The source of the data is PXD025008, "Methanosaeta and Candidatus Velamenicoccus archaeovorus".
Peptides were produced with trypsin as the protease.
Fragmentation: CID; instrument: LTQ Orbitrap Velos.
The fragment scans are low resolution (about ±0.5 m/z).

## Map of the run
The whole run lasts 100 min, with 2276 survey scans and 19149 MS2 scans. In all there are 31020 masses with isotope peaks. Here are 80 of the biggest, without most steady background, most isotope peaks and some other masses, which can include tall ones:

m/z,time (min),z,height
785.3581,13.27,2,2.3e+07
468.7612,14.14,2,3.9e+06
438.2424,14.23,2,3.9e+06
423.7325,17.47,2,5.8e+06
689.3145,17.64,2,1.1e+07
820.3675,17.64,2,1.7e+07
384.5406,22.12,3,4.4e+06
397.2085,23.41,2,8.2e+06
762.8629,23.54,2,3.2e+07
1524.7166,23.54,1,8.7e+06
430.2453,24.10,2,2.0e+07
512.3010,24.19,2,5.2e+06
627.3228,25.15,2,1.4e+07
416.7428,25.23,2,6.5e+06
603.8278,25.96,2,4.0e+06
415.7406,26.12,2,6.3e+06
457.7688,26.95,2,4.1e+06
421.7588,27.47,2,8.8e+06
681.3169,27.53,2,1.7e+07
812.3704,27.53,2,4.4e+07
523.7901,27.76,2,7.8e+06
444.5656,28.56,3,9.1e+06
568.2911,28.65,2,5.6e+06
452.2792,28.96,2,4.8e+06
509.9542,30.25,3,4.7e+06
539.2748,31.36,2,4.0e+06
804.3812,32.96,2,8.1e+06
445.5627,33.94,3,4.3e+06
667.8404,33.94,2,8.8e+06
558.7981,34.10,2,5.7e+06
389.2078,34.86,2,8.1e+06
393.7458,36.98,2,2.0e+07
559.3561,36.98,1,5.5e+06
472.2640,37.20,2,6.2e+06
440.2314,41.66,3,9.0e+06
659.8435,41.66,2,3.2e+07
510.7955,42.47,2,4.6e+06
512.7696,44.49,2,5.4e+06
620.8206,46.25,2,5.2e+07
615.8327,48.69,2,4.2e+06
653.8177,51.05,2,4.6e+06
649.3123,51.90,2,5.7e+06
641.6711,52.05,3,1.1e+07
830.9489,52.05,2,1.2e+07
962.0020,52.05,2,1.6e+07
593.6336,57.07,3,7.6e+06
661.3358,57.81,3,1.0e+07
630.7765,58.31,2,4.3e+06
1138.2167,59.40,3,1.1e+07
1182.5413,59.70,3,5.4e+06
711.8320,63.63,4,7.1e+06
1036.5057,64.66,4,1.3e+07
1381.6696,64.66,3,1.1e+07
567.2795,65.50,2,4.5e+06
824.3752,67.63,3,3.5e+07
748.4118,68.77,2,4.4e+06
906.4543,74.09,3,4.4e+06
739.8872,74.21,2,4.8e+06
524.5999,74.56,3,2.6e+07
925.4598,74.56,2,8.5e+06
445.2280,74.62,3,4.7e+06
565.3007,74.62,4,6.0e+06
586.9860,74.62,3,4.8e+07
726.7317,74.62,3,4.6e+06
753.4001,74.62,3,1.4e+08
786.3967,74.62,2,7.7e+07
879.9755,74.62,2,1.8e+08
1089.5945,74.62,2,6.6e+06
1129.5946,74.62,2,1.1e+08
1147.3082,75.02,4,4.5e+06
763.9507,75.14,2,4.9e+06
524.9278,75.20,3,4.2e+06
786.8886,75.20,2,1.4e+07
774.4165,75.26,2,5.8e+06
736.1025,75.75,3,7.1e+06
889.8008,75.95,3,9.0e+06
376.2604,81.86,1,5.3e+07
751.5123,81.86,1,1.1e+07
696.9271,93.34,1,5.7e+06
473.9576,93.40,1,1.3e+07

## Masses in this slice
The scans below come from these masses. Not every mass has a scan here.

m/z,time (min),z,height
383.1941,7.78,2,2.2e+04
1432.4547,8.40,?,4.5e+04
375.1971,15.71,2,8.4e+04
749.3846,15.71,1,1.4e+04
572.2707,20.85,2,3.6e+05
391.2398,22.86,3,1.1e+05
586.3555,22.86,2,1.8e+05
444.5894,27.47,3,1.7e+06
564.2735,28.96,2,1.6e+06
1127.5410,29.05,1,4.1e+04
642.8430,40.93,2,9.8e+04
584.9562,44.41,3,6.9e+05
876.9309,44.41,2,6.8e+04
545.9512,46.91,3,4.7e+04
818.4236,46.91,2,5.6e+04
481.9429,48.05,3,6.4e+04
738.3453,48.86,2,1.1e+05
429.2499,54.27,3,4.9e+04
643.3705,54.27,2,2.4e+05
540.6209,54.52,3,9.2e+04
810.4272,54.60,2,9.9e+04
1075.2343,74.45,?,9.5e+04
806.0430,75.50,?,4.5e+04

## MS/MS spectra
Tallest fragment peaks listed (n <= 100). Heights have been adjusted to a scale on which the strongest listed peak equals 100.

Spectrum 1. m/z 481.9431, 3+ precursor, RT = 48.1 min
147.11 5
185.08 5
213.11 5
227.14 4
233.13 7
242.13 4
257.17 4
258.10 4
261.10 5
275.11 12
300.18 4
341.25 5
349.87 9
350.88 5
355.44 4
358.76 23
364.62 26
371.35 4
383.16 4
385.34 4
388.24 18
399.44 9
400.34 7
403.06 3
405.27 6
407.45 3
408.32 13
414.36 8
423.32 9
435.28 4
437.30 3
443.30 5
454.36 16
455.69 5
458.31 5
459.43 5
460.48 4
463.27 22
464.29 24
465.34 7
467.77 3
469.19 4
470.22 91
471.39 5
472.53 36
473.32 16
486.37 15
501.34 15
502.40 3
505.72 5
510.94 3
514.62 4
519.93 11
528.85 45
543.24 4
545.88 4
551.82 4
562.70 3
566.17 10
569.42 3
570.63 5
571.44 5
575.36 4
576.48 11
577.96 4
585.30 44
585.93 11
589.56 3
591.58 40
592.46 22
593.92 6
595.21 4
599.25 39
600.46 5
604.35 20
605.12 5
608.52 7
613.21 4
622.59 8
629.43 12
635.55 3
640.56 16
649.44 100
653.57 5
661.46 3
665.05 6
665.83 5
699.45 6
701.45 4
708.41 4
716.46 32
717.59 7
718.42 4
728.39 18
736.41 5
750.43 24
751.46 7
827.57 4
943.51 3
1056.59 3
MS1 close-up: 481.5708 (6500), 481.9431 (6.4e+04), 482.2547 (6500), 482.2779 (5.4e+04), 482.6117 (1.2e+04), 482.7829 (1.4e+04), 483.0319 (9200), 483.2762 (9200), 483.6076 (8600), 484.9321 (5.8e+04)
Peptide candidates:
1. RITDLESQLLQK (0.99)
Fragment matches:
147.11 → y1
257.17 → y2-H2O
258.10 → y2-NH3
275.11 → y2
349.87 → y6-H2O^2
358.76 → y6^2
364.62 → b6^2
388.24 → y3
399.44 → b7-H2O^2
408.32 → b7^2
414.36 → y7-H2O^2
423.32 → y7^2
463.27 → b8-H2O^2
472.53 → b8^2
486.37 → b4
501.34 → y4
502.40 → y4 13C
519.93 → b9-H2O^2
528.85 → b9^2
576.48 → b10-H2O^2
585.30 → b10^2
599.25 → b5
629.43 → y5
640.56 → b11-H2O^2
649.44 → b11^2
716.46 → y6
717.59 → y6 13C
728.39 → b6
943.51 → b8
1056.59 → b9

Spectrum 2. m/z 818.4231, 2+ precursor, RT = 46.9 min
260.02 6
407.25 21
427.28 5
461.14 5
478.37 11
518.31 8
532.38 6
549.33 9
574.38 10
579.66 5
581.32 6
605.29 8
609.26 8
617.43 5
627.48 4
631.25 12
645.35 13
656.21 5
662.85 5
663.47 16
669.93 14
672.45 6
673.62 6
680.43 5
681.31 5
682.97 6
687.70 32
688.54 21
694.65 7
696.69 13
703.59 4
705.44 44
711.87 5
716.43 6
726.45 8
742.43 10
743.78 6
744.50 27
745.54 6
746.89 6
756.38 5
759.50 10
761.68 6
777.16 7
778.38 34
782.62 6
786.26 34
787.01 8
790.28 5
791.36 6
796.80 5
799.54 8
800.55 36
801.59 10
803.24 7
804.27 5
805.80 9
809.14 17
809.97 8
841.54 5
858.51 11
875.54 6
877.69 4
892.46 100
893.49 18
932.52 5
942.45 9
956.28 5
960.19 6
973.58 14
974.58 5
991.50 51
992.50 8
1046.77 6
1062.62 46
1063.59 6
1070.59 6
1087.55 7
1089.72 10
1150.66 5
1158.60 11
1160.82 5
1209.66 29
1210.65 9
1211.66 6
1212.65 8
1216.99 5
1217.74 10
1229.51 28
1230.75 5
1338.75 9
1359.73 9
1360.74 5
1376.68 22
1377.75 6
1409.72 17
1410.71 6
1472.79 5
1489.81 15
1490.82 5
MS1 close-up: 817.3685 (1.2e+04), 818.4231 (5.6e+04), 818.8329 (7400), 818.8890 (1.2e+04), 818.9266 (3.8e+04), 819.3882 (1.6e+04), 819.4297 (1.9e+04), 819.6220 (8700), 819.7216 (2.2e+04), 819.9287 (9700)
Peptide candidates:
1. IIAEM(+15.99)AVNDNAAFLK (0.99)
Fragment matches:
407.25 → y3
427.28 → b4
478.37 → y4
532.38 → y5-NH3
549.33 → y5
574.38 → b5
605.29 → y11^2
617.43 → a6
627.48 → b6-H2O
645.35 → b6
663.47 → y6
669.93 → y12^2
705.44 → y13^2
716.43 → a7
726.45 → b7-H2O
744.50 → b7
745.54 → b7 13C
778.38 → y7
841.54 → b8-NH3
858.51 → b8
875.54 → y8-NH3
892.46 → y8
893.49 → y8 13C
973.58 → b9 or y9-H2O
991.50 → y9
992.50 → y9 13C
1062.62 → y10
1063.59 → y10 13C
1070.59 → b10-NH3
1087.55 → b10
1158.60 → b11
1209.66 → y11
1210.65 → y11 13C
1212.65 → b12-NH3
1229.51 → b12
1338.75 → y12
1359.73 → b13-NH3
1360.74 → b13-NH3 13C
1376.68 → b13
1377.75 → b13 13C
1409.72 → y13
1410.71 → y13 13C
1472.79 → b14-NH3
1489.81 → b14
1490.82 → b14 13C

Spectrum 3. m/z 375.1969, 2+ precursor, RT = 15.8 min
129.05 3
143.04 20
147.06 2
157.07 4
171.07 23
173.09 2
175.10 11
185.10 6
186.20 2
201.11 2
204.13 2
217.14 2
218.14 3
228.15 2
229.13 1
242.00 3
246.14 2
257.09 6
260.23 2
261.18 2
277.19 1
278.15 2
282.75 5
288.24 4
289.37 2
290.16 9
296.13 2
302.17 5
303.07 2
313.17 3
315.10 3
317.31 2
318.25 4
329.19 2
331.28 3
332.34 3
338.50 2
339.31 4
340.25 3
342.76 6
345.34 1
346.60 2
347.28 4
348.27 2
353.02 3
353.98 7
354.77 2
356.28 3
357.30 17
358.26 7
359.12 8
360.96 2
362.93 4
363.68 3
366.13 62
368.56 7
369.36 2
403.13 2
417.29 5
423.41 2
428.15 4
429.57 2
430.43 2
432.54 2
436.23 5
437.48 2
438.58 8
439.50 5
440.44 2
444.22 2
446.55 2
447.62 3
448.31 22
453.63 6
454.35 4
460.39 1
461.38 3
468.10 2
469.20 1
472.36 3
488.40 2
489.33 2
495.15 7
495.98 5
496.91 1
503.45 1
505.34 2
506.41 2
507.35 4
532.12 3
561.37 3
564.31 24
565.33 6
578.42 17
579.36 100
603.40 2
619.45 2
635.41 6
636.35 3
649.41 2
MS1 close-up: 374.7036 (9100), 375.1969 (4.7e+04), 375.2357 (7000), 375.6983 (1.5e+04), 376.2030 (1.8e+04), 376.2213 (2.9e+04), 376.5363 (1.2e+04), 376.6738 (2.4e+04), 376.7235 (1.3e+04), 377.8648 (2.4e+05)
Peptide candidates:
1. GLMTEAK (0.98)
Fragment matches:
143.04 → a2
147.06 → y1
171.07 → b2
218.14 → y2
290.16 → y5^2
302.17 → b3
347.28 → y3
366.13 → precursor-H2O^2
403.13 → b4
448.31 → y4
579.36 → y5

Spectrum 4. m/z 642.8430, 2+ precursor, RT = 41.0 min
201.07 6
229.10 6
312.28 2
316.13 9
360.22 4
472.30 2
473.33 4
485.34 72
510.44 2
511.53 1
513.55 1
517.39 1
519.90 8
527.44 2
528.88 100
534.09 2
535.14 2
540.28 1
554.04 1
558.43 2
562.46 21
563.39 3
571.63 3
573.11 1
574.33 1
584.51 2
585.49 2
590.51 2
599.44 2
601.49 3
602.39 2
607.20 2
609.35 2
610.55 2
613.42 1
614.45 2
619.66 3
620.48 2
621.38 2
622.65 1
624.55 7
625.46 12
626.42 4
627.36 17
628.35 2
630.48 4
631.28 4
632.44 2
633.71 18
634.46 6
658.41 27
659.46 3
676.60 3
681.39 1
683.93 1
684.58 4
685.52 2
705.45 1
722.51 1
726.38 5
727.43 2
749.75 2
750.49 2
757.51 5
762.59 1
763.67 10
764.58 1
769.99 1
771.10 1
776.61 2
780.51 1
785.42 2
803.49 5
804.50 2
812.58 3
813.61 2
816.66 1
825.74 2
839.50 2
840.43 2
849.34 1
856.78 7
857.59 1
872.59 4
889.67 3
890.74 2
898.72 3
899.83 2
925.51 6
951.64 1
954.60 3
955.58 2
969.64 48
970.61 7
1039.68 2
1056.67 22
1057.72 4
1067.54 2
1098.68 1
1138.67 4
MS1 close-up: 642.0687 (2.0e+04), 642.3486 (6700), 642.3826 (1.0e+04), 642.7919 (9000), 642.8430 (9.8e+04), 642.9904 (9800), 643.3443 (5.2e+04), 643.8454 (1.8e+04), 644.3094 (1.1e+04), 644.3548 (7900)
Peptide candidates:
1. DISPDVGQINVK (0.99)
Fragment matches:
201.07 → a2
229.10 → b2
316.13 → b3
360.22 → y3
473.33 → y4
485.34 → y9^2
519.90 → y10-H2O^2
528.88 → y10^2
585.49 → y11^2
601.49 → y5
609.35 → b6-H2O
627.36 → b6
628.35 → b6 13C
633.71 → precursor-H2O^2
658.41 → y6
659.46 → y6 13C
757.51 → y7
812.58 → b8
813.61 → b8 13C
872.59 → y8
925.51 → b9
969.64 → y9
970.61 → y9 13C
1056.67 → y10
1057.72 → y10 13C
1138.67 → b11

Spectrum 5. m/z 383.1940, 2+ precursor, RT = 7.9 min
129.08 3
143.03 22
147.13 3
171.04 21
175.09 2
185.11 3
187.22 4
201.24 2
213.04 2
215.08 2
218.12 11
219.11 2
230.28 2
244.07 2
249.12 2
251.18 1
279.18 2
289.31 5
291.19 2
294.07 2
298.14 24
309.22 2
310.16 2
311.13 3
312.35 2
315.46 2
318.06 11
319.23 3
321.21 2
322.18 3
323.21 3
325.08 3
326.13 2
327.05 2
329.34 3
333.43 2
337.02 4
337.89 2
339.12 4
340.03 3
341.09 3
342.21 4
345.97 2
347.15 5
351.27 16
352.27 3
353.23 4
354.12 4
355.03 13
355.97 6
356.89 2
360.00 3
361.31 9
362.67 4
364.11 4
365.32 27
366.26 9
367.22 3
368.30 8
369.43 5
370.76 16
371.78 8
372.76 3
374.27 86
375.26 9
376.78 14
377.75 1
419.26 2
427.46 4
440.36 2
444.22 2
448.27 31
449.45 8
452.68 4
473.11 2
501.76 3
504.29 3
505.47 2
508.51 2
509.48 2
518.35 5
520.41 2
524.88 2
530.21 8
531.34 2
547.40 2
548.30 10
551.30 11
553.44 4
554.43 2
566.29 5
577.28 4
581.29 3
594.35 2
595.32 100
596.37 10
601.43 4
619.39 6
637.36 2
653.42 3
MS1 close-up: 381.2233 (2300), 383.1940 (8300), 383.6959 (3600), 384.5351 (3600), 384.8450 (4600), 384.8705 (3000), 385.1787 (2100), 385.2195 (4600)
Against scan 3, the neutral mass is about 15.99 Da heavier. Recurring here: that scan's b2, y1, y2, y3 and y4. Shifted by that mass, divided by the ion's charge: that scan's b3 to 318.06, b4 to 419.26, y5 to 595.32, y5^2 to 298.14.
Peptide candidates:
1. GLM(+15.99)TEAK (0.99)
Fragment matches:
143.03 → a2
147.13 → y1
171.04 → b2
218.12 → y2
298.14 → y5^2
318.06 → b3
347.15 → y3
355.03 → y6^2
374.27 → precursor-H2O^2
419.26 → b4
448.27 → y4
449.45 → y4 13C
530.21 → b5-H2O
531.34 → b5-H2O 13C
548.30 → b5
577.28 → y5-H2O
595.32 → y5
596.37 → y5 13C
619.39 → b6

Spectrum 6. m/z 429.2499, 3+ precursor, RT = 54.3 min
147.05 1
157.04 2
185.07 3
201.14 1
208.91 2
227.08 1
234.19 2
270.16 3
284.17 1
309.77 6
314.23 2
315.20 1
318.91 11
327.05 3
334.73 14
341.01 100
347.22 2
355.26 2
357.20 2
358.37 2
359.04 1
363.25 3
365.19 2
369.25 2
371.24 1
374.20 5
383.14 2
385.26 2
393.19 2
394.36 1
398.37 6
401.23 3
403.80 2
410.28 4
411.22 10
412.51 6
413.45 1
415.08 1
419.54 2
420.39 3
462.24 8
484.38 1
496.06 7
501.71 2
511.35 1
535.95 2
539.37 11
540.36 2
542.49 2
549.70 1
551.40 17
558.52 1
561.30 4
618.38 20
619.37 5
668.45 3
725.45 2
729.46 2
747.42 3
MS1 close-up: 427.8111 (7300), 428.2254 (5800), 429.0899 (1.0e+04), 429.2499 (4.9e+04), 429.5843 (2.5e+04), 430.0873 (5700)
Peptide candidates:
1. ALVAALEGVDISK (0.99)
Fragment matches:
185.07 → b2
270.16 → b6^2
309.77 → y6^2
334.73 → b7^2
347.22 → y3
363.25 → b8^2
374.20 → y7^2
462.24 → y4
539.37 → b6
540.36 → b6 13C
551.40 → y11^2
561.30 → y5
618.38 → y6
619.37 → y6 13C
668.45 → b7
725.45 → b8
747.42 → y7

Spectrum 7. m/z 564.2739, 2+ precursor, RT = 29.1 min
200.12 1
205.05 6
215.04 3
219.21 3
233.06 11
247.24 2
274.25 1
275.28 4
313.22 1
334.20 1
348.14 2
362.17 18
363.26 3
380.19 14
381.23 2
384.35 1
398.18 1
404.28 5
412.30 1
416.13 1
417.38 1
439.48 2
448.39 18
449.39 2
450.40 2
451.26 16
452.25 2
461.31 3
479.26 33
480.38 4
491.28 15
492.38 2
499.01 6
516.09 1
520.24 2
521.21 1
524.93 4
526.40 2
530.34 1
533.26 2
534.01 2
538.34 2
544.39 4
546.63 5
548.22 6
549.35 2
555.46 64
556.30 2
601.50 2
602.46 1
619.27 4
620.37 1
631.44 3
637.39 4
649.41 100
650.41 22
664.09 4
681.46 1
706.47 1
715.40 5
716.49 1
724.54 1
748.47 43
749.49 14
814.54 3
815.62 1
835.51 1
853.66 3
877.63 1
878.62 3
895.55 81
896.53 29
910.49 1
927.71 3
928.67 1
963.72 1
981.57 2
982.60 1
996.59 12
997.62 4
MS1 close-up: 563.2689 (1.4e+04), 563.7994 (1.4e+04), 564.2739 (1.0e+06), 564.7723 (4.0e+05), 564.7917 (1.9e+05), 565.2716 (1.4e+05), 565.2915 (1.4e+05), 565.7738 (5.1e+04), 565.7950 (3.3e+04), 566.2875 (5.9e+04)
Peptide candidates:
1. MTFVSASEGAK (0.99)
Fragment matches:
233.06 → b2
275.28 → y3
362.17 → b3-H2O
380.19 → b3
381.23 → b3 13C
404.28 → y4
448.39 → y9^2
451.26 → a4
461.31 → b4-H2O
479.26 → b4
480.38 → b4 13C
491.28 → y5
492.38 → y5 13C
499.01 → y10^2
544.39 → y6-H2O
555.46 → precursor-H2O^2
631.44 → y7-H2O
637.39 → b6
649.41 → y7
650.41 → y7 13C
748.47 → y8
749.49 → y8 13C
895.55 → y9
896.53 → y9 13C
981.57 → b10
982.60 → b10 13C
996.59 → y10
997.62 → y10 13C

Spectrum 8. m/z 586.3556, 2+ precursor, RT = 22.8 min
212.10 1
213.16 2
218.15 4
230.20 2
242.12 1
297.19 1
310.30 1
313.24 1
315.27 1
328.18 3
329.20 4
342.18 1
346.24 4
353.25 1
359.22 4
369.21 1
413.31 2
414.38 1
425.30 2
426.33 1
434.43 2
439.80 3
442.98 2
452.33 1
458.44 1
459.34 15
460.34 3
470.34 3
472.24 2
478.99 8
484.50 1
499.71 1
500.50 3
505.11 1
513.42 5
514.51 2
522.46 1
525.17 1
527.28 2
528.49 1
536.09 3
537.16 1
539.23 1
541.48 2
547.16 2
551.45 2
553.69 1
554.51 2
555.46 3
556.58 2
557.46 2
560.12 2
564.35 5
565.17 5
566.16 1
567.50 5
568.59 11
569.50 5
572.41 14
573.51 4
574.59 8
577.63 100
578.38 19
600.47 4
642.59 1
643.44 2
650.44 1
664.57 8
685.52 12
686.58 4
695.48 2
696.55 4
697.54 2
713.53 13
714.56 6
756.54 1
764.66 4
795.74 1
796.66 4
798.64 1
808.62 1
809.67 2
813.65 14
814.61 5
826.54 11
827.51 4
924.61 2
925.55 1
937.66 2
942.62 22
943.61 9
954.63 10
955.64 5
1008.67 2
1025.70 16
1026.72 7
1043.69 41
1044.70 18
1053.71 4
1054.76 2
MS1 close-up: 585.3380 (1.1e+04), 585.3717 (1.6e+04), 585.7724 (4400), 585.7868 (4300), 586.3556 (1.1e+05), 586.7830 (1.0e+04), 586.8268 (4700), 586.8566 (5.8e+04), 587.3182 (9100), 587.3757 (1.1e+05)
Peptide candidates:
1. KTEQLILQAK (0.99)
Fragment matches:
218.15 → y2
328.18 → y3-H2O
329.20 → y3-NH3
346.24 → y3
359.22 → b3
459.34 → y4
460.34 → y4 13C
470.34 → b4-NH3
555.46 → y5-NH3
572.41 → y5
573.51 → y5 13C
577.63 → precursor-H2O^2
600.47 → b5
685.52 → y6
686.58 → y6 13C
695.48 → b6-H2O
696.55 → b6-NH3
697.54 → b6-NH3 13C
713.53 → b6
714.56 → b6 13C
813.65 → y7
814.61 → y7 13C
826.54 → b7
827.51 → b7 13C
937.66 → b8-NH3
942.62 → y8
943.61 → y8 13C
954.63 → b8
955.64 → b8 13C
1008.67 → b9-NH3
1025.70 → b9
1043.69 → y9
1044.70 → y9 13C

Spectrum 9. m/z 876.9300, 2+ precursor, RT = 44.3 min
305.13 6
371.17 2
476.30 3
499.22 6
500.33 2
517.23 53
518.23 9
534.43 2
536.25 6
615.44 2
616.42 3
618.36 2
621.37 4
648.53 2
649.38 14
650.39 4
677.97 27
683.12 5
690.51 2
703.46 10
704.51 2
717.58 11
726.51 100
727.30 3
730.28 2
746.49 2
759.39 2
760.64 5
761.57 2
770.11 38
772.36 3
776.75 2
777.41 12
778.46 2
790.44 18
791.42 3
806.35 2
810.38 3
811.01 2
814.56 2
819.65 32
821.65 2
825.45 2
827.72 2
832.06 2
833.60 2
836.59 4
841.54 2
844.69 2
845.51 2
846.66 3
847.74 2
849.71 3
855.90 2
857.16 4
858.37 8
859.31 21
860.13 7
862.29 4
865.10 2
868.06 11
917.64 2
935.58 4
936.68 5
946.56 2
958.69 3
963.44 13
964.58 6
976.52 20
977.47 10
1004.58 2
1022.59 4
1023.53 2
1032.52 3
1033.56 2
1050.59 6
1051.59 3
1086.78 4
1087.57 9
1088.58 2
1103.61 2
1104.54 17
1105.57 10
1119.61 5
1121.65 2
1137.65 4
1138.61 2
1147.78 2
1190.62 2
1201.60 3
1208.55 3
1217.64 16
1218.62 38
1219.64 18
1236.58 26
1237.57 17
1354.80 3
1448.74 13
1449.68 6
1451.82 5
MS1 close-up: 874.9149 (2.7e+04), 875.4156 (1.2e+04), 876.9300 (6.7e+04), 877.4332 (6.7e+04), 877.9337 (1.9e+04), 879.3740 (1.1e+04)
Peptide candidates:
1. DVSPHLQWSSVPDGTK (0.99)
Fragment matches:
305.13 → y3
499.22 → y5-H2O
517.23 → y5
536.25 → b5
616.42 → y6
621.37 → a6
649.38 → b6
650.39 → b6 13C
677.97 → y12^2
703.46 → y7
704.51 → y7 13C
717.58 → y13-H2O^2
726.51 → y13^2
759.39 → b7-H2O
770.11 → y14^2
772.36 → y8-H2O
777.41 → b7
778.46 → b7 13C
790.44 → y8
791.42 → y8 13C
819.65 → y15^2
868.06 → precursor-H2O^2
963.44 → b8
964.58 → b8 13C
976.52 → y9
977.47 → y9 13C
1032.52 → b9-H2O
1050.59 → b9
1051.59 → b9 13C
1087.57 → y10-NH3
1088.58 → y10-NH3 13C
1104.54 → y10
1105.57 → y10 13C
1119.61 → b10-H2O
1137.65 → b10
1138.61 → b10 13C
1217.64 → y11
1218.62 → b11-H2O
1236.58 → b11
1237.57 → b11 13C
1354.80 → y12
1448.74 → b13
1449.68 → b13 13C
1451.82 → y13

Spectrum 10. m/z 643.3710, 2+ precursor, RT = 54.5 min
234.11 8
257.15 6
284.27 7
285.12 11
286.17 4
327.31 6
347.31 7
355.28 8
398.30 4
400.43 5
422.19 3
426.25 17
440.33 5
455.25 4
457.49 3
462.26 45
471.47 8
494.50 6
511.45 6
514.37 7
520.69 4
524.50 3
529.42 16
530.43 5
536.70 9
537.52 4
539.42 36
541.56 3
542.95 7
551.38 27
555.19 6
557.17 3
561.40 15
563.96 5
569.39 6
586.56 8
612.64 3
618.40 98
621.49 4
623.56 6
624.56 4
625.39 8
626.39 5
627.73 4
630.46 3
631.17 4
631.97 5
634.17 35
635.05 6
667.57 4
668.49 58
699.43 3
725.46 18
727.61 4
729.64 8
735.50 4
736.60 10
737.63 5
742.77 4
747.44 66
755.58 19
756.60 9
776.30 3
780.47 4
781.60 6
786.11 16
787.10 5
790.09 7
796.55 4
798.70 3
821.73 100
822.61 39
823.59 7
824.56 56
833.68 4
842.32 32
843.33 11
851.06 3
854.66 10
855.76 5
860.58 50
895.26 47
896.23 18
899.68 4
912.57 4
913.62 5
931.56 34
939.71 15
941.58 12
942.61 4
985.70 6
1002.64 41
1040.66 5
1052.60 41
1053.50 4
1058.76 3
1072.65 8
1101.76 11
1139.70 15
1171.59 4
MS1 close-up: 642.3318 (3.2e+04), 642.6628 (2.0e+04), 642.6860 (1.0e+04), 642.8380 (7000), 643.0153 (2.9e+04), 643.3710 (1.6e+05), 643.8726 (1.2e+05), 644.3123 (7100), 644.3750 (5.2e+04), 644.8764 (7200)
The same neutral mass as scan 6, in a different charge state and at about the same time. The peaks in common include that scan's b7, b8, y3, y4, y5, y6, y7 and y11^2.
Peptide candidates:
1. ALVAALEGVDISK (0.99)
Fragment matches:
234.11 → y2
284.27 → b3
327.31 → a4
347.31 → y3
355.28 → b4
398.30 → a5
426.25 → b5
462.26 → y4
511.45 → a6
539.42 → b6
551.38 → y11^2
561.40 → y5
618.40 → y6
634.17 → precursor-H2O^2
668.49 → b7
725.46 → b8
747.44 → y7
796.55 → a9
824.56 → b9
860.58 → y8
913.62 → y9-H2O
931.56 → y9
939.71 → b10
1002.64 → y10
1052.60 → b11
1053.50 → b11 13C
1101.76 → y11
1139.70 → b12

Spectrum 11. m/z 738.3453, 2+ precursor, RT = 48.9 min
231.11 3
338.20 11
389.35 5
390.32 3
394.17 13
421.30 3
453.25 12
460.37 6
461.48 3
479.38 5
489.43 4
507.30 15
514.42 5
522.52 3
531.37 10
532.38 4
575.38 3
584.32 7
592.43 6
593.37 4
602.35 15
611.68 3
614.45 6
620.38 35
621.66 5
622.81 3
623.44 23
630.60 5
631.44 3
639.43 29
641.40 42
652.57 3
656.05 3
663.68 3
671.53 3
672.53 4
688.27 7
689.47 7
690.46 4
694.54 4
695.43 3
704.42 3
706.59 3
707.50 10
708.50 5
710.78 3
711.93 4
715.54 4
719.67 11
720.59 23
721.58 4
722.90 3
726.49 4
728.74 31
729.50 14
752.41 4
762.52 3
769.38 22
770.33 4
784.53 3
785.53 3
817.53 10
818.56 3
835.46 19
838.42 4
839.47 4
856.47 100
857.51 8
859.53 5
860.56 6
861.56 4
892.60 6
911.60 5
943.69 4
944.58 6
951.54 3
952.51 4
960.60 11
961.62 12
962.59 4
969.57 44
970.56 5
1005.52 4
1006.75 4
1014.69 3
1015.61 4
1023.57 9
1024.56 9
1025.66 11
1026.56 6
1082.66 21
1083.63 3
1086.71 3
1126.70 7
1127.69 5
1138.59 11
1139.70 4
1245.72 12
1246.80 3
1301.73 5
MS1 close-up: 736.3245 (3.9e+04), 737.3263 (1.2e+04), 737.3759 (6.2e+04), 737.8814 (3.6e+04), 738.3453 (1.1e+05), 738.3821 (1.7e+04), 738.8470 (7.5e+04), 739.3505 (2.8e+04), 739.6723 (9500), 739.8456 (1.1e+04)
Peptide candidates:
1. TEYLLSQGMDYR (0.99)
Fragment matches:
231.11 → b2
338.20 → y2
394.17 → b3
453.25 → y3
479.38 → a4
507.30 → b4
584.32 → y4
592.43 → a5
602.35 → b5-H2O
620.38 → b5
623.44 → y10^2
641.40 → y5
689.47 → b6-H2O
690.46 → b6-H2O 13C
707.50 → b6
708.50 → b6 13C
752.41 → y6-NH3
769.38 → y6
770.33 → y6 13C
817.53 → b7-H2O
835.46 → b7
838.42 → y7-H2O
839.47 → y7-NH3
856.47 → y7
857.51 → y7 13C
892.60 → b8
951.54 → y8-H2O
952.51 → y8-NH3
969.57 → y8
970.56 → y8 13C
1005.52 → b9-H2O
1023.57 → b9
1082.66 → y9
1083.63 → y9 13C
1138.59 → b10
1139.70 → b10 13C
1245.72 → y10
1246.80 → y10 13C
1301.73 → b11

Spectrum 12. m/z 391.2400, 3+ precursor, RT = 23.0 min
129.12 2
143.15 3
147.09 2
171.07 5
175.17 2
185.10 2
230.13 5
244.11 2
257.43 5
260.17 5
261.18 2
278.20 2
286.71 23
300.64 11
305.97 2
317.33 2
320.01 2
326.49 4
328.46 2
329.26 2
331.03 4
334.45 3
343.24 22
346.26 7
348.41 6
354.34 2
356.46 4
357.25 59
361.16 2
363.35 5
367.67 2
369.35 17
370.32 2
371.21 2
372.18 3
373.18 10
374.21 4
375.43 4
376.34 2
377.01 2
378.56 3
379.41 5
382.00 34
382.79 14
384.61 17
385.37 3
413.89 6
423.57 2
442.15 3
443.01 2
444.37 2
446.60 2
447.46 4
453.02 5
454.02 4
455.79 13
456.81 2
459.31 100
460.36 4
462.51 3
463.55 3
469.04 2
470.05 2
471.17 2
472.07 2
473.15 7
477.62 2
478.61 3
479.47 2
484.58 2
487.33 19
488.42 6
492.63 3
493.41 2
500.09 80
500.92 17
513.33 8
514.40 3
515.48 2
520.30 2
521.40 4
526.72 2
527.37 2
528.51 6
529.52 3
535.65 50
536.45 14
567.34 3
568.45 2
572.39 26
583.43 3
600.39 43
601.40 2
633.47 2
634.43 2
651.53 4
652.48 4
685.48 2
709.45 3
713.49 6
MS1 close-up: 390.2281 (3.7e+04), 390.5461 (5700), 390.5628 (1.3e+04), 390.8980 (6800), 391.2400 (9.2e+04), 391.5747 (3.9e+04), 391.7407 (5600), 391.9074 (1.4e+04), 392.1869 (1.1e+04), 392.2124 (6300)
The same neutral mass as scan 8, at another charge and at about the same time. Recurring here: scan 8's b5, b6, y3, y4, y5 and y6.
Peptide candidates:
1. KTEQLILQAK (0.99)
Fragment matches:
147.09 → y1
286.71 → y5^2
300.64 → b5^2
343.24 → y6^2
346.26 → y3
357.25 → b6^2
459.31 → y4
460.36 → y4 13C
487.33 → b4
488.42 → b4 13C
572.39 → y5
600.39 → b5
601.40 → b5 13C
685.48 → y6
713.49 → b6

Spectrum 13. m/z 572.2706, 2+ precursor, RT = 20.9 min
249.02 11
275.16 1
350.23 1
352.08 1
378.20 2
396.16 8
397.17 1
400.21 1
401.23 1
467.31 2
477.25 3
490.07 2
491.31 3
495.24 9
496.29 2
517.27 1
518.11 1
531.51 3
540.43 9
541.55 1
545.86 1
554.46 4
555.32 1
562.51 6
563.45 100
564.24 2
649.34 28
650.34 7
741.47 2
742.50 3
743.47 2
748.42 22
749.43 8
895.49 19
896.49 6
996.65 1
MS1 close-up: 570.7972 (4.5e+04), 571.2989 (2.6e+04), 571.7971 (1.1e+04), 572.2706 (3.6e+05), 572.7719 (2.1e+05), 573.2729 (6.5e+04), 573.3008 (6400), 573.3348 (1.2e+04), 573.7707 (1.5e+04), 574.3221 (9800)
Against scan 7, this peptide measures about 15.99 Da heavier. Shared peaks include that scan's y3, y5, y7, y8 and y9. Moved by the same mass: scan 7's b2 to 249.02, b3 to 396.16, b4 to 495.24.
Peptide candidates:
1. M(+15.99)TFVSASEGAK (0.99)
Fragment matches:
249.02 → b2
275.16 → y3
378.20 → b3-H2O
396.16 → b3
397.17 → b3 13C
467.31 → a4
477.25 → b4-H2O
491.31 → y5
495.24 → b4
496.29 → b4 13C
563.45 → precursor-H2O^2
649.34 → y7
650.34 → y7 13C
748.42 → y8
749.43 → y8 13C
895.49 → y9
896.49 → y9 13C

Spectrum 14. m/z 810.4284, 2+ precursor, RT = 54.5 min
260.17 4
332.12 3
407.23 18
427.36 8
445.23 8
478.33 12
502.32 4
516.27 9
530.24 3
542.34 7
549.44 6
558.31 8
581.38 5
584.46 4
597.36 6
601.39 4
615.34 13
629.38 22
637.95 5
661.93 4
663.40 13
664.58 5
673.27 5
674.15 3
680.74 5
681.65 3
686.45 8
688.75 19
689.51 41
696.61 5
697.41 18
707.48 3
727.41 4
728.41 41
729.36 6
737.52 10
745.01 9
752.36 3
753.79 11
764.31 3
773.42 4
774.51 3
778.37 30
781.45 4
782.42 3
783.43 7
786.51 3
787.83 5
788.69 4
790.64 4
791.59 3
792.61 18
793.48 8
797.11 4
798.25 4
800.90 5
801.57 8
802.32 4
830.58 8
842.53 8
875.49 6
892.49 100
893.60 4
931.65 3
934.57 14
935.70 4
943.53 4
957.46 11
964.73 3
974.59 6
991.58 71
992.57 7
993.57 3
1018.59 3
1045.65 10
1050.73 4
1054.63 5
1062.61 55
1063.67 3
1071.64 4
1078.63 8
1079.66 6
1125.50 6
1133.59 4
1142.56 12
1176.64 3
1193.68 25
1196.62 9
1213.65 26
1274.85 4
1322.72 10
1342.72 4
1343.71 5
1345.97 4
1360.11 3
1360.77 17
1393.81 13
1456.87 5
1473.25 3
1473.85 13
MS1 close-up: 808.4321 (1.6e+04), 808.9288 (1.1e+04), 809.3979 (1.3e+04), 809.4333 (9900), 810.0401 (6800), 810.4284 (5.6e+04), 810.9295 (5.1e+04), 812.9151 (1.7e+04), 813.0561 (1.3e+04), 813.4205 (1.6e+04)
Against scan 2, this peptide measures about 15.99 Da lighter. Recurring here: scan 2's y3, y4, y5, y6, y7, y8, y9 and y10. Shifted by that mass: scan 2's b5 to 558.31, b6 to 629.38, b7 to 728.41, b8 to 842.53, b10 to 1071.64.
Peptide candidates:
1. IIAEMAVNDNAAFLK (0.99)
Fragment matches:
260.17 → y2
407.23 → y3
427.36 → b4
478.33 → y4
530.24 → a5
549.44 → y5
558.31 → b5
597.36 → y11^2
601.39 → a6
629.38 → b6
661.93 → y12^2
663.40 → y6
664.58 → y6 13C
697.41 → y13^2
728.41 → b7
729.36 → b7 13C
745.01 → y14-H2O^2
753.79 → y14^2
778.37 → y7
842.53 → b8
875.49 → y8-NH3
892.49 → y8
893.60 → y8 13C
957.46 → b9
974.59 → y9-NH3
991.58 → y9
992.57 → y9 13C
1045.65 → y10-NH3
1054.63 → b10-NH3
1062.61 → y10
1063.67 → y10 13C
1071.64 → b10
1125.50 → b11-NH3
1142.56 → b11
1176.64 → y11-NH3
1193.68 → y11
1196.62 → b12-NH3
1213.65 → b12
1322.72 → y12
1342.72 → b13-H2O
1343.71 → b13-NH3
1360.77 → b13
1393.81 → y13
1473.85 → b14

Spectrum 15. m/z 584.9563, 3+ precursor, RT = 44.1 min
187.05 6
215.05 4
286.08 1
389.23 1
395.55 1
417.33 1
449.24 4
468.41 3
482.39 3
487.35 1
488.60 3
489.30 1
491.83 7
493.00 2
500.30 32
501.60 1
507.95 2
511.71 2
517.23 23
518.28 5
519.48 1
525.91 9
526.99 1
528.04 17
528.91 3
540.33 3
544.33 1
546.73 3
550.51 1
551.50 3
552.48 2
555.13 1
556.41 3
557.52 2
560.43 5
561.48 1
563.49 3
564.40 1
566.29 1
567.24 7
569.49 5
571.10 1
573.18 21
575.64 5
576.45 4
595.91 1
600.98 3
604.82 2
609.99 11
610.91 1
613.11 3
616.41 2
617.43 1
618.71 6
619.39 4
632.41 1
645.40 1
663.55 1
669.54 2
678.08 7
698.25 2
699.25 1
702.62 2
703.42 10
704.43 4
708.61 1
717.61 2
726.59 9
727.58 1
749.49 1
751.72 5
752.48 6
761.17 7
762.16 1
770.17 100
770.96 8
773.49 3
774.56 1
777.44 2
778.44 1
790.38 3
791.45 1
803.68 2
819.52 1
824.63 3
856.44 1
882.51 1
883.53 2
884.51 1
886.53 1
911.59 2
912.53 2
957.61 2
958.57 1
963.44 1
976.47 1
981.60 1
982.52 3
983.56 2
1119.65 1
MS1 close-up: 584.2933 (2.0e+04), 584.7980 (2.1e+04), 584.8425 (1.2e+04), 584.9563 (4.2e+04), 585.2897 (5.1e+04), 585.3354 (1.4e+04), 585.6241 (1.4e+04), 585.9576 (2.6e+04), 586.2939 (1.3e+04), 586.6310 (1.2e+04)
Same neutral mass as scan 9, at another charge and at about the same time. Shared peaks include that scan's b7, y5, y6, y7, y8, y12^2, y13^2 and y14^2.
Peptide candidates:
1. DVSPHLQWSSVPDGTK (0.99)
Fragment matches:
187.05 → a2
215.05 → b2
482.39 → b8^2
500.30 → y5-NH3
517.23 → y5
525.91 → b9^2
569.49 → b10^2
616.41 → y6
678.08 → y12^2
703.42 → y7
704.43 → y7 13C
726.59 → y13^2
770.17 → y14^2
777.44 → b7
778.44 → b7 13C
790.38 → y8
791.45 → y8 13C

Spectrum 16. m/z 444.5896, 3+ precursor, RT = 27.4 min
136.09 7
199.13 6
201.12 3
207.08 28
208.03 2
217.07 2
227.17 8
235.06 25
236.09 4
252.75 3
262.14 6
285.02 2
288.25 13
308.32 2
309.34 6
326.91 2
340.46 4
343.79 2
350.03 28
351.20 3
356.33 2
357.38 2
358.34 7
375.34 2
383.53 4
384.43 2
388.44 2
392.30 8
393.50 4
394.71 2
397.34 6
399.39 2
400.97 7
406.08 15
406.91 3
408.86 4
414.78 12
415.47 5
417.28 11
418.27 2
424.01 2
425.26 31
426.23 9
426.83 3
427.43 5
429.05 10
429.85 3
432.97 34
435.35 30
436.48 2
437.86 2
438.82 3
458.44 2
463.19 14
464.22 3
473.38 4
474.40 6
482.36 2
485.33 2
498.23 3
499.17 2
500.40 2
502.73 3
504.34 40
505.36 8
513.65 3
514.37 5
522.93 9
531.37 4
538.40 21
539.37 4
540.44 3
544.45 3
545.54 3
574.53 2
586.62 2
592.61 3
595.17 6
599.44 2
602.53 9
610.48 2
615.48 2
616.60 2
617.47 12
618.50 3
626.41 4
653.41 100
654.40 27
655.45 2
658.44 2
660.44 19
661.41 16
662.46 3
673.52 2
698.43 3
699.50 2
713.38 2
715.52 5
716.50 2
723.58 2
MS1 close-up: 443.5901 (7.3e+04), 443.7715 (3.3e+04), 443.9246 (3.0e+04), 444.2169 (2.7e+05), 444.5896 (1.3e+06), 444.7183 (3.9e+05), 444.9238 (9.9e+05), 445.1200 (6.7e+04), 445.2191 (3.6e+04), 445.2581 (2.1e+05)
Peptide candidates:
1. KKLESELSELR (0.99)
Fragment matches:
288.25 → y2
414.78 → b7^2
417.28 → y3 or y7^2
504.34 → y4
505.36 → y4 13C
522.93 → b9^2
538.40 → y9^2
602.53 → y10^2
617.47 → y5
618.50 → y5 13C
715.52 → b6
716.50 → b6 13C

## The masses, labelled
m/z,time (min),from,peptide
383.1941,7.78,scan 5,GLM(+15.99)TEAK
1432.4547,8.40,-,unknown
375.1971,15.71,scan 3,GLMTEAK
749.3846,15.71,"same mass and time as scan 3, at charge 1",GLMTEAK
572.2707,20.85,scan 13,M(+15.99)TFVSASEGAK
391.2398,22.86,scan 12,KTEQLILQAK
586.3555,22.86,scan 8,KTEQLILQAK
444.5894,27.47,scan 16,KKLESELSELR
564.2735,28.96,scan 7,MTFVSASEGAK
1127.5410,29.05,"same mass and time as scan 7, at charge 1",MTFVSASEGAK
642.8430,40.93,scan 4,DISPDVGQINVK
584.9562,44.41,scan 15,DVSPHLQWSSVPDGTK
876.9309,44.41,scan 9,DVSPHLQWSSVPDGTK
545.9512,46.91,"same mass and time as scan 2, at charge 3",IIAEM(+15.99)AVNDNAAFLK
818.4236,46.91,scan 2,IIAEM(+15.99)AVNDNAAFLK
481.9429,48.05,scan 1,RITDLESQLLQK
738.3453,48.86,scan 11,TEYLLSQGMDYR
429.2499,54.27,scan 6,ALVAALEGVDISK
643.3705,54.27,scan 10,ALVAALEGVDISK
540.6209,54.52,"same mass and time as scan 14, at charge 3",IIAEMAVNDNAAFLK
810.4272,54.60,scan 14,IIAEMAVNDNAAFLK
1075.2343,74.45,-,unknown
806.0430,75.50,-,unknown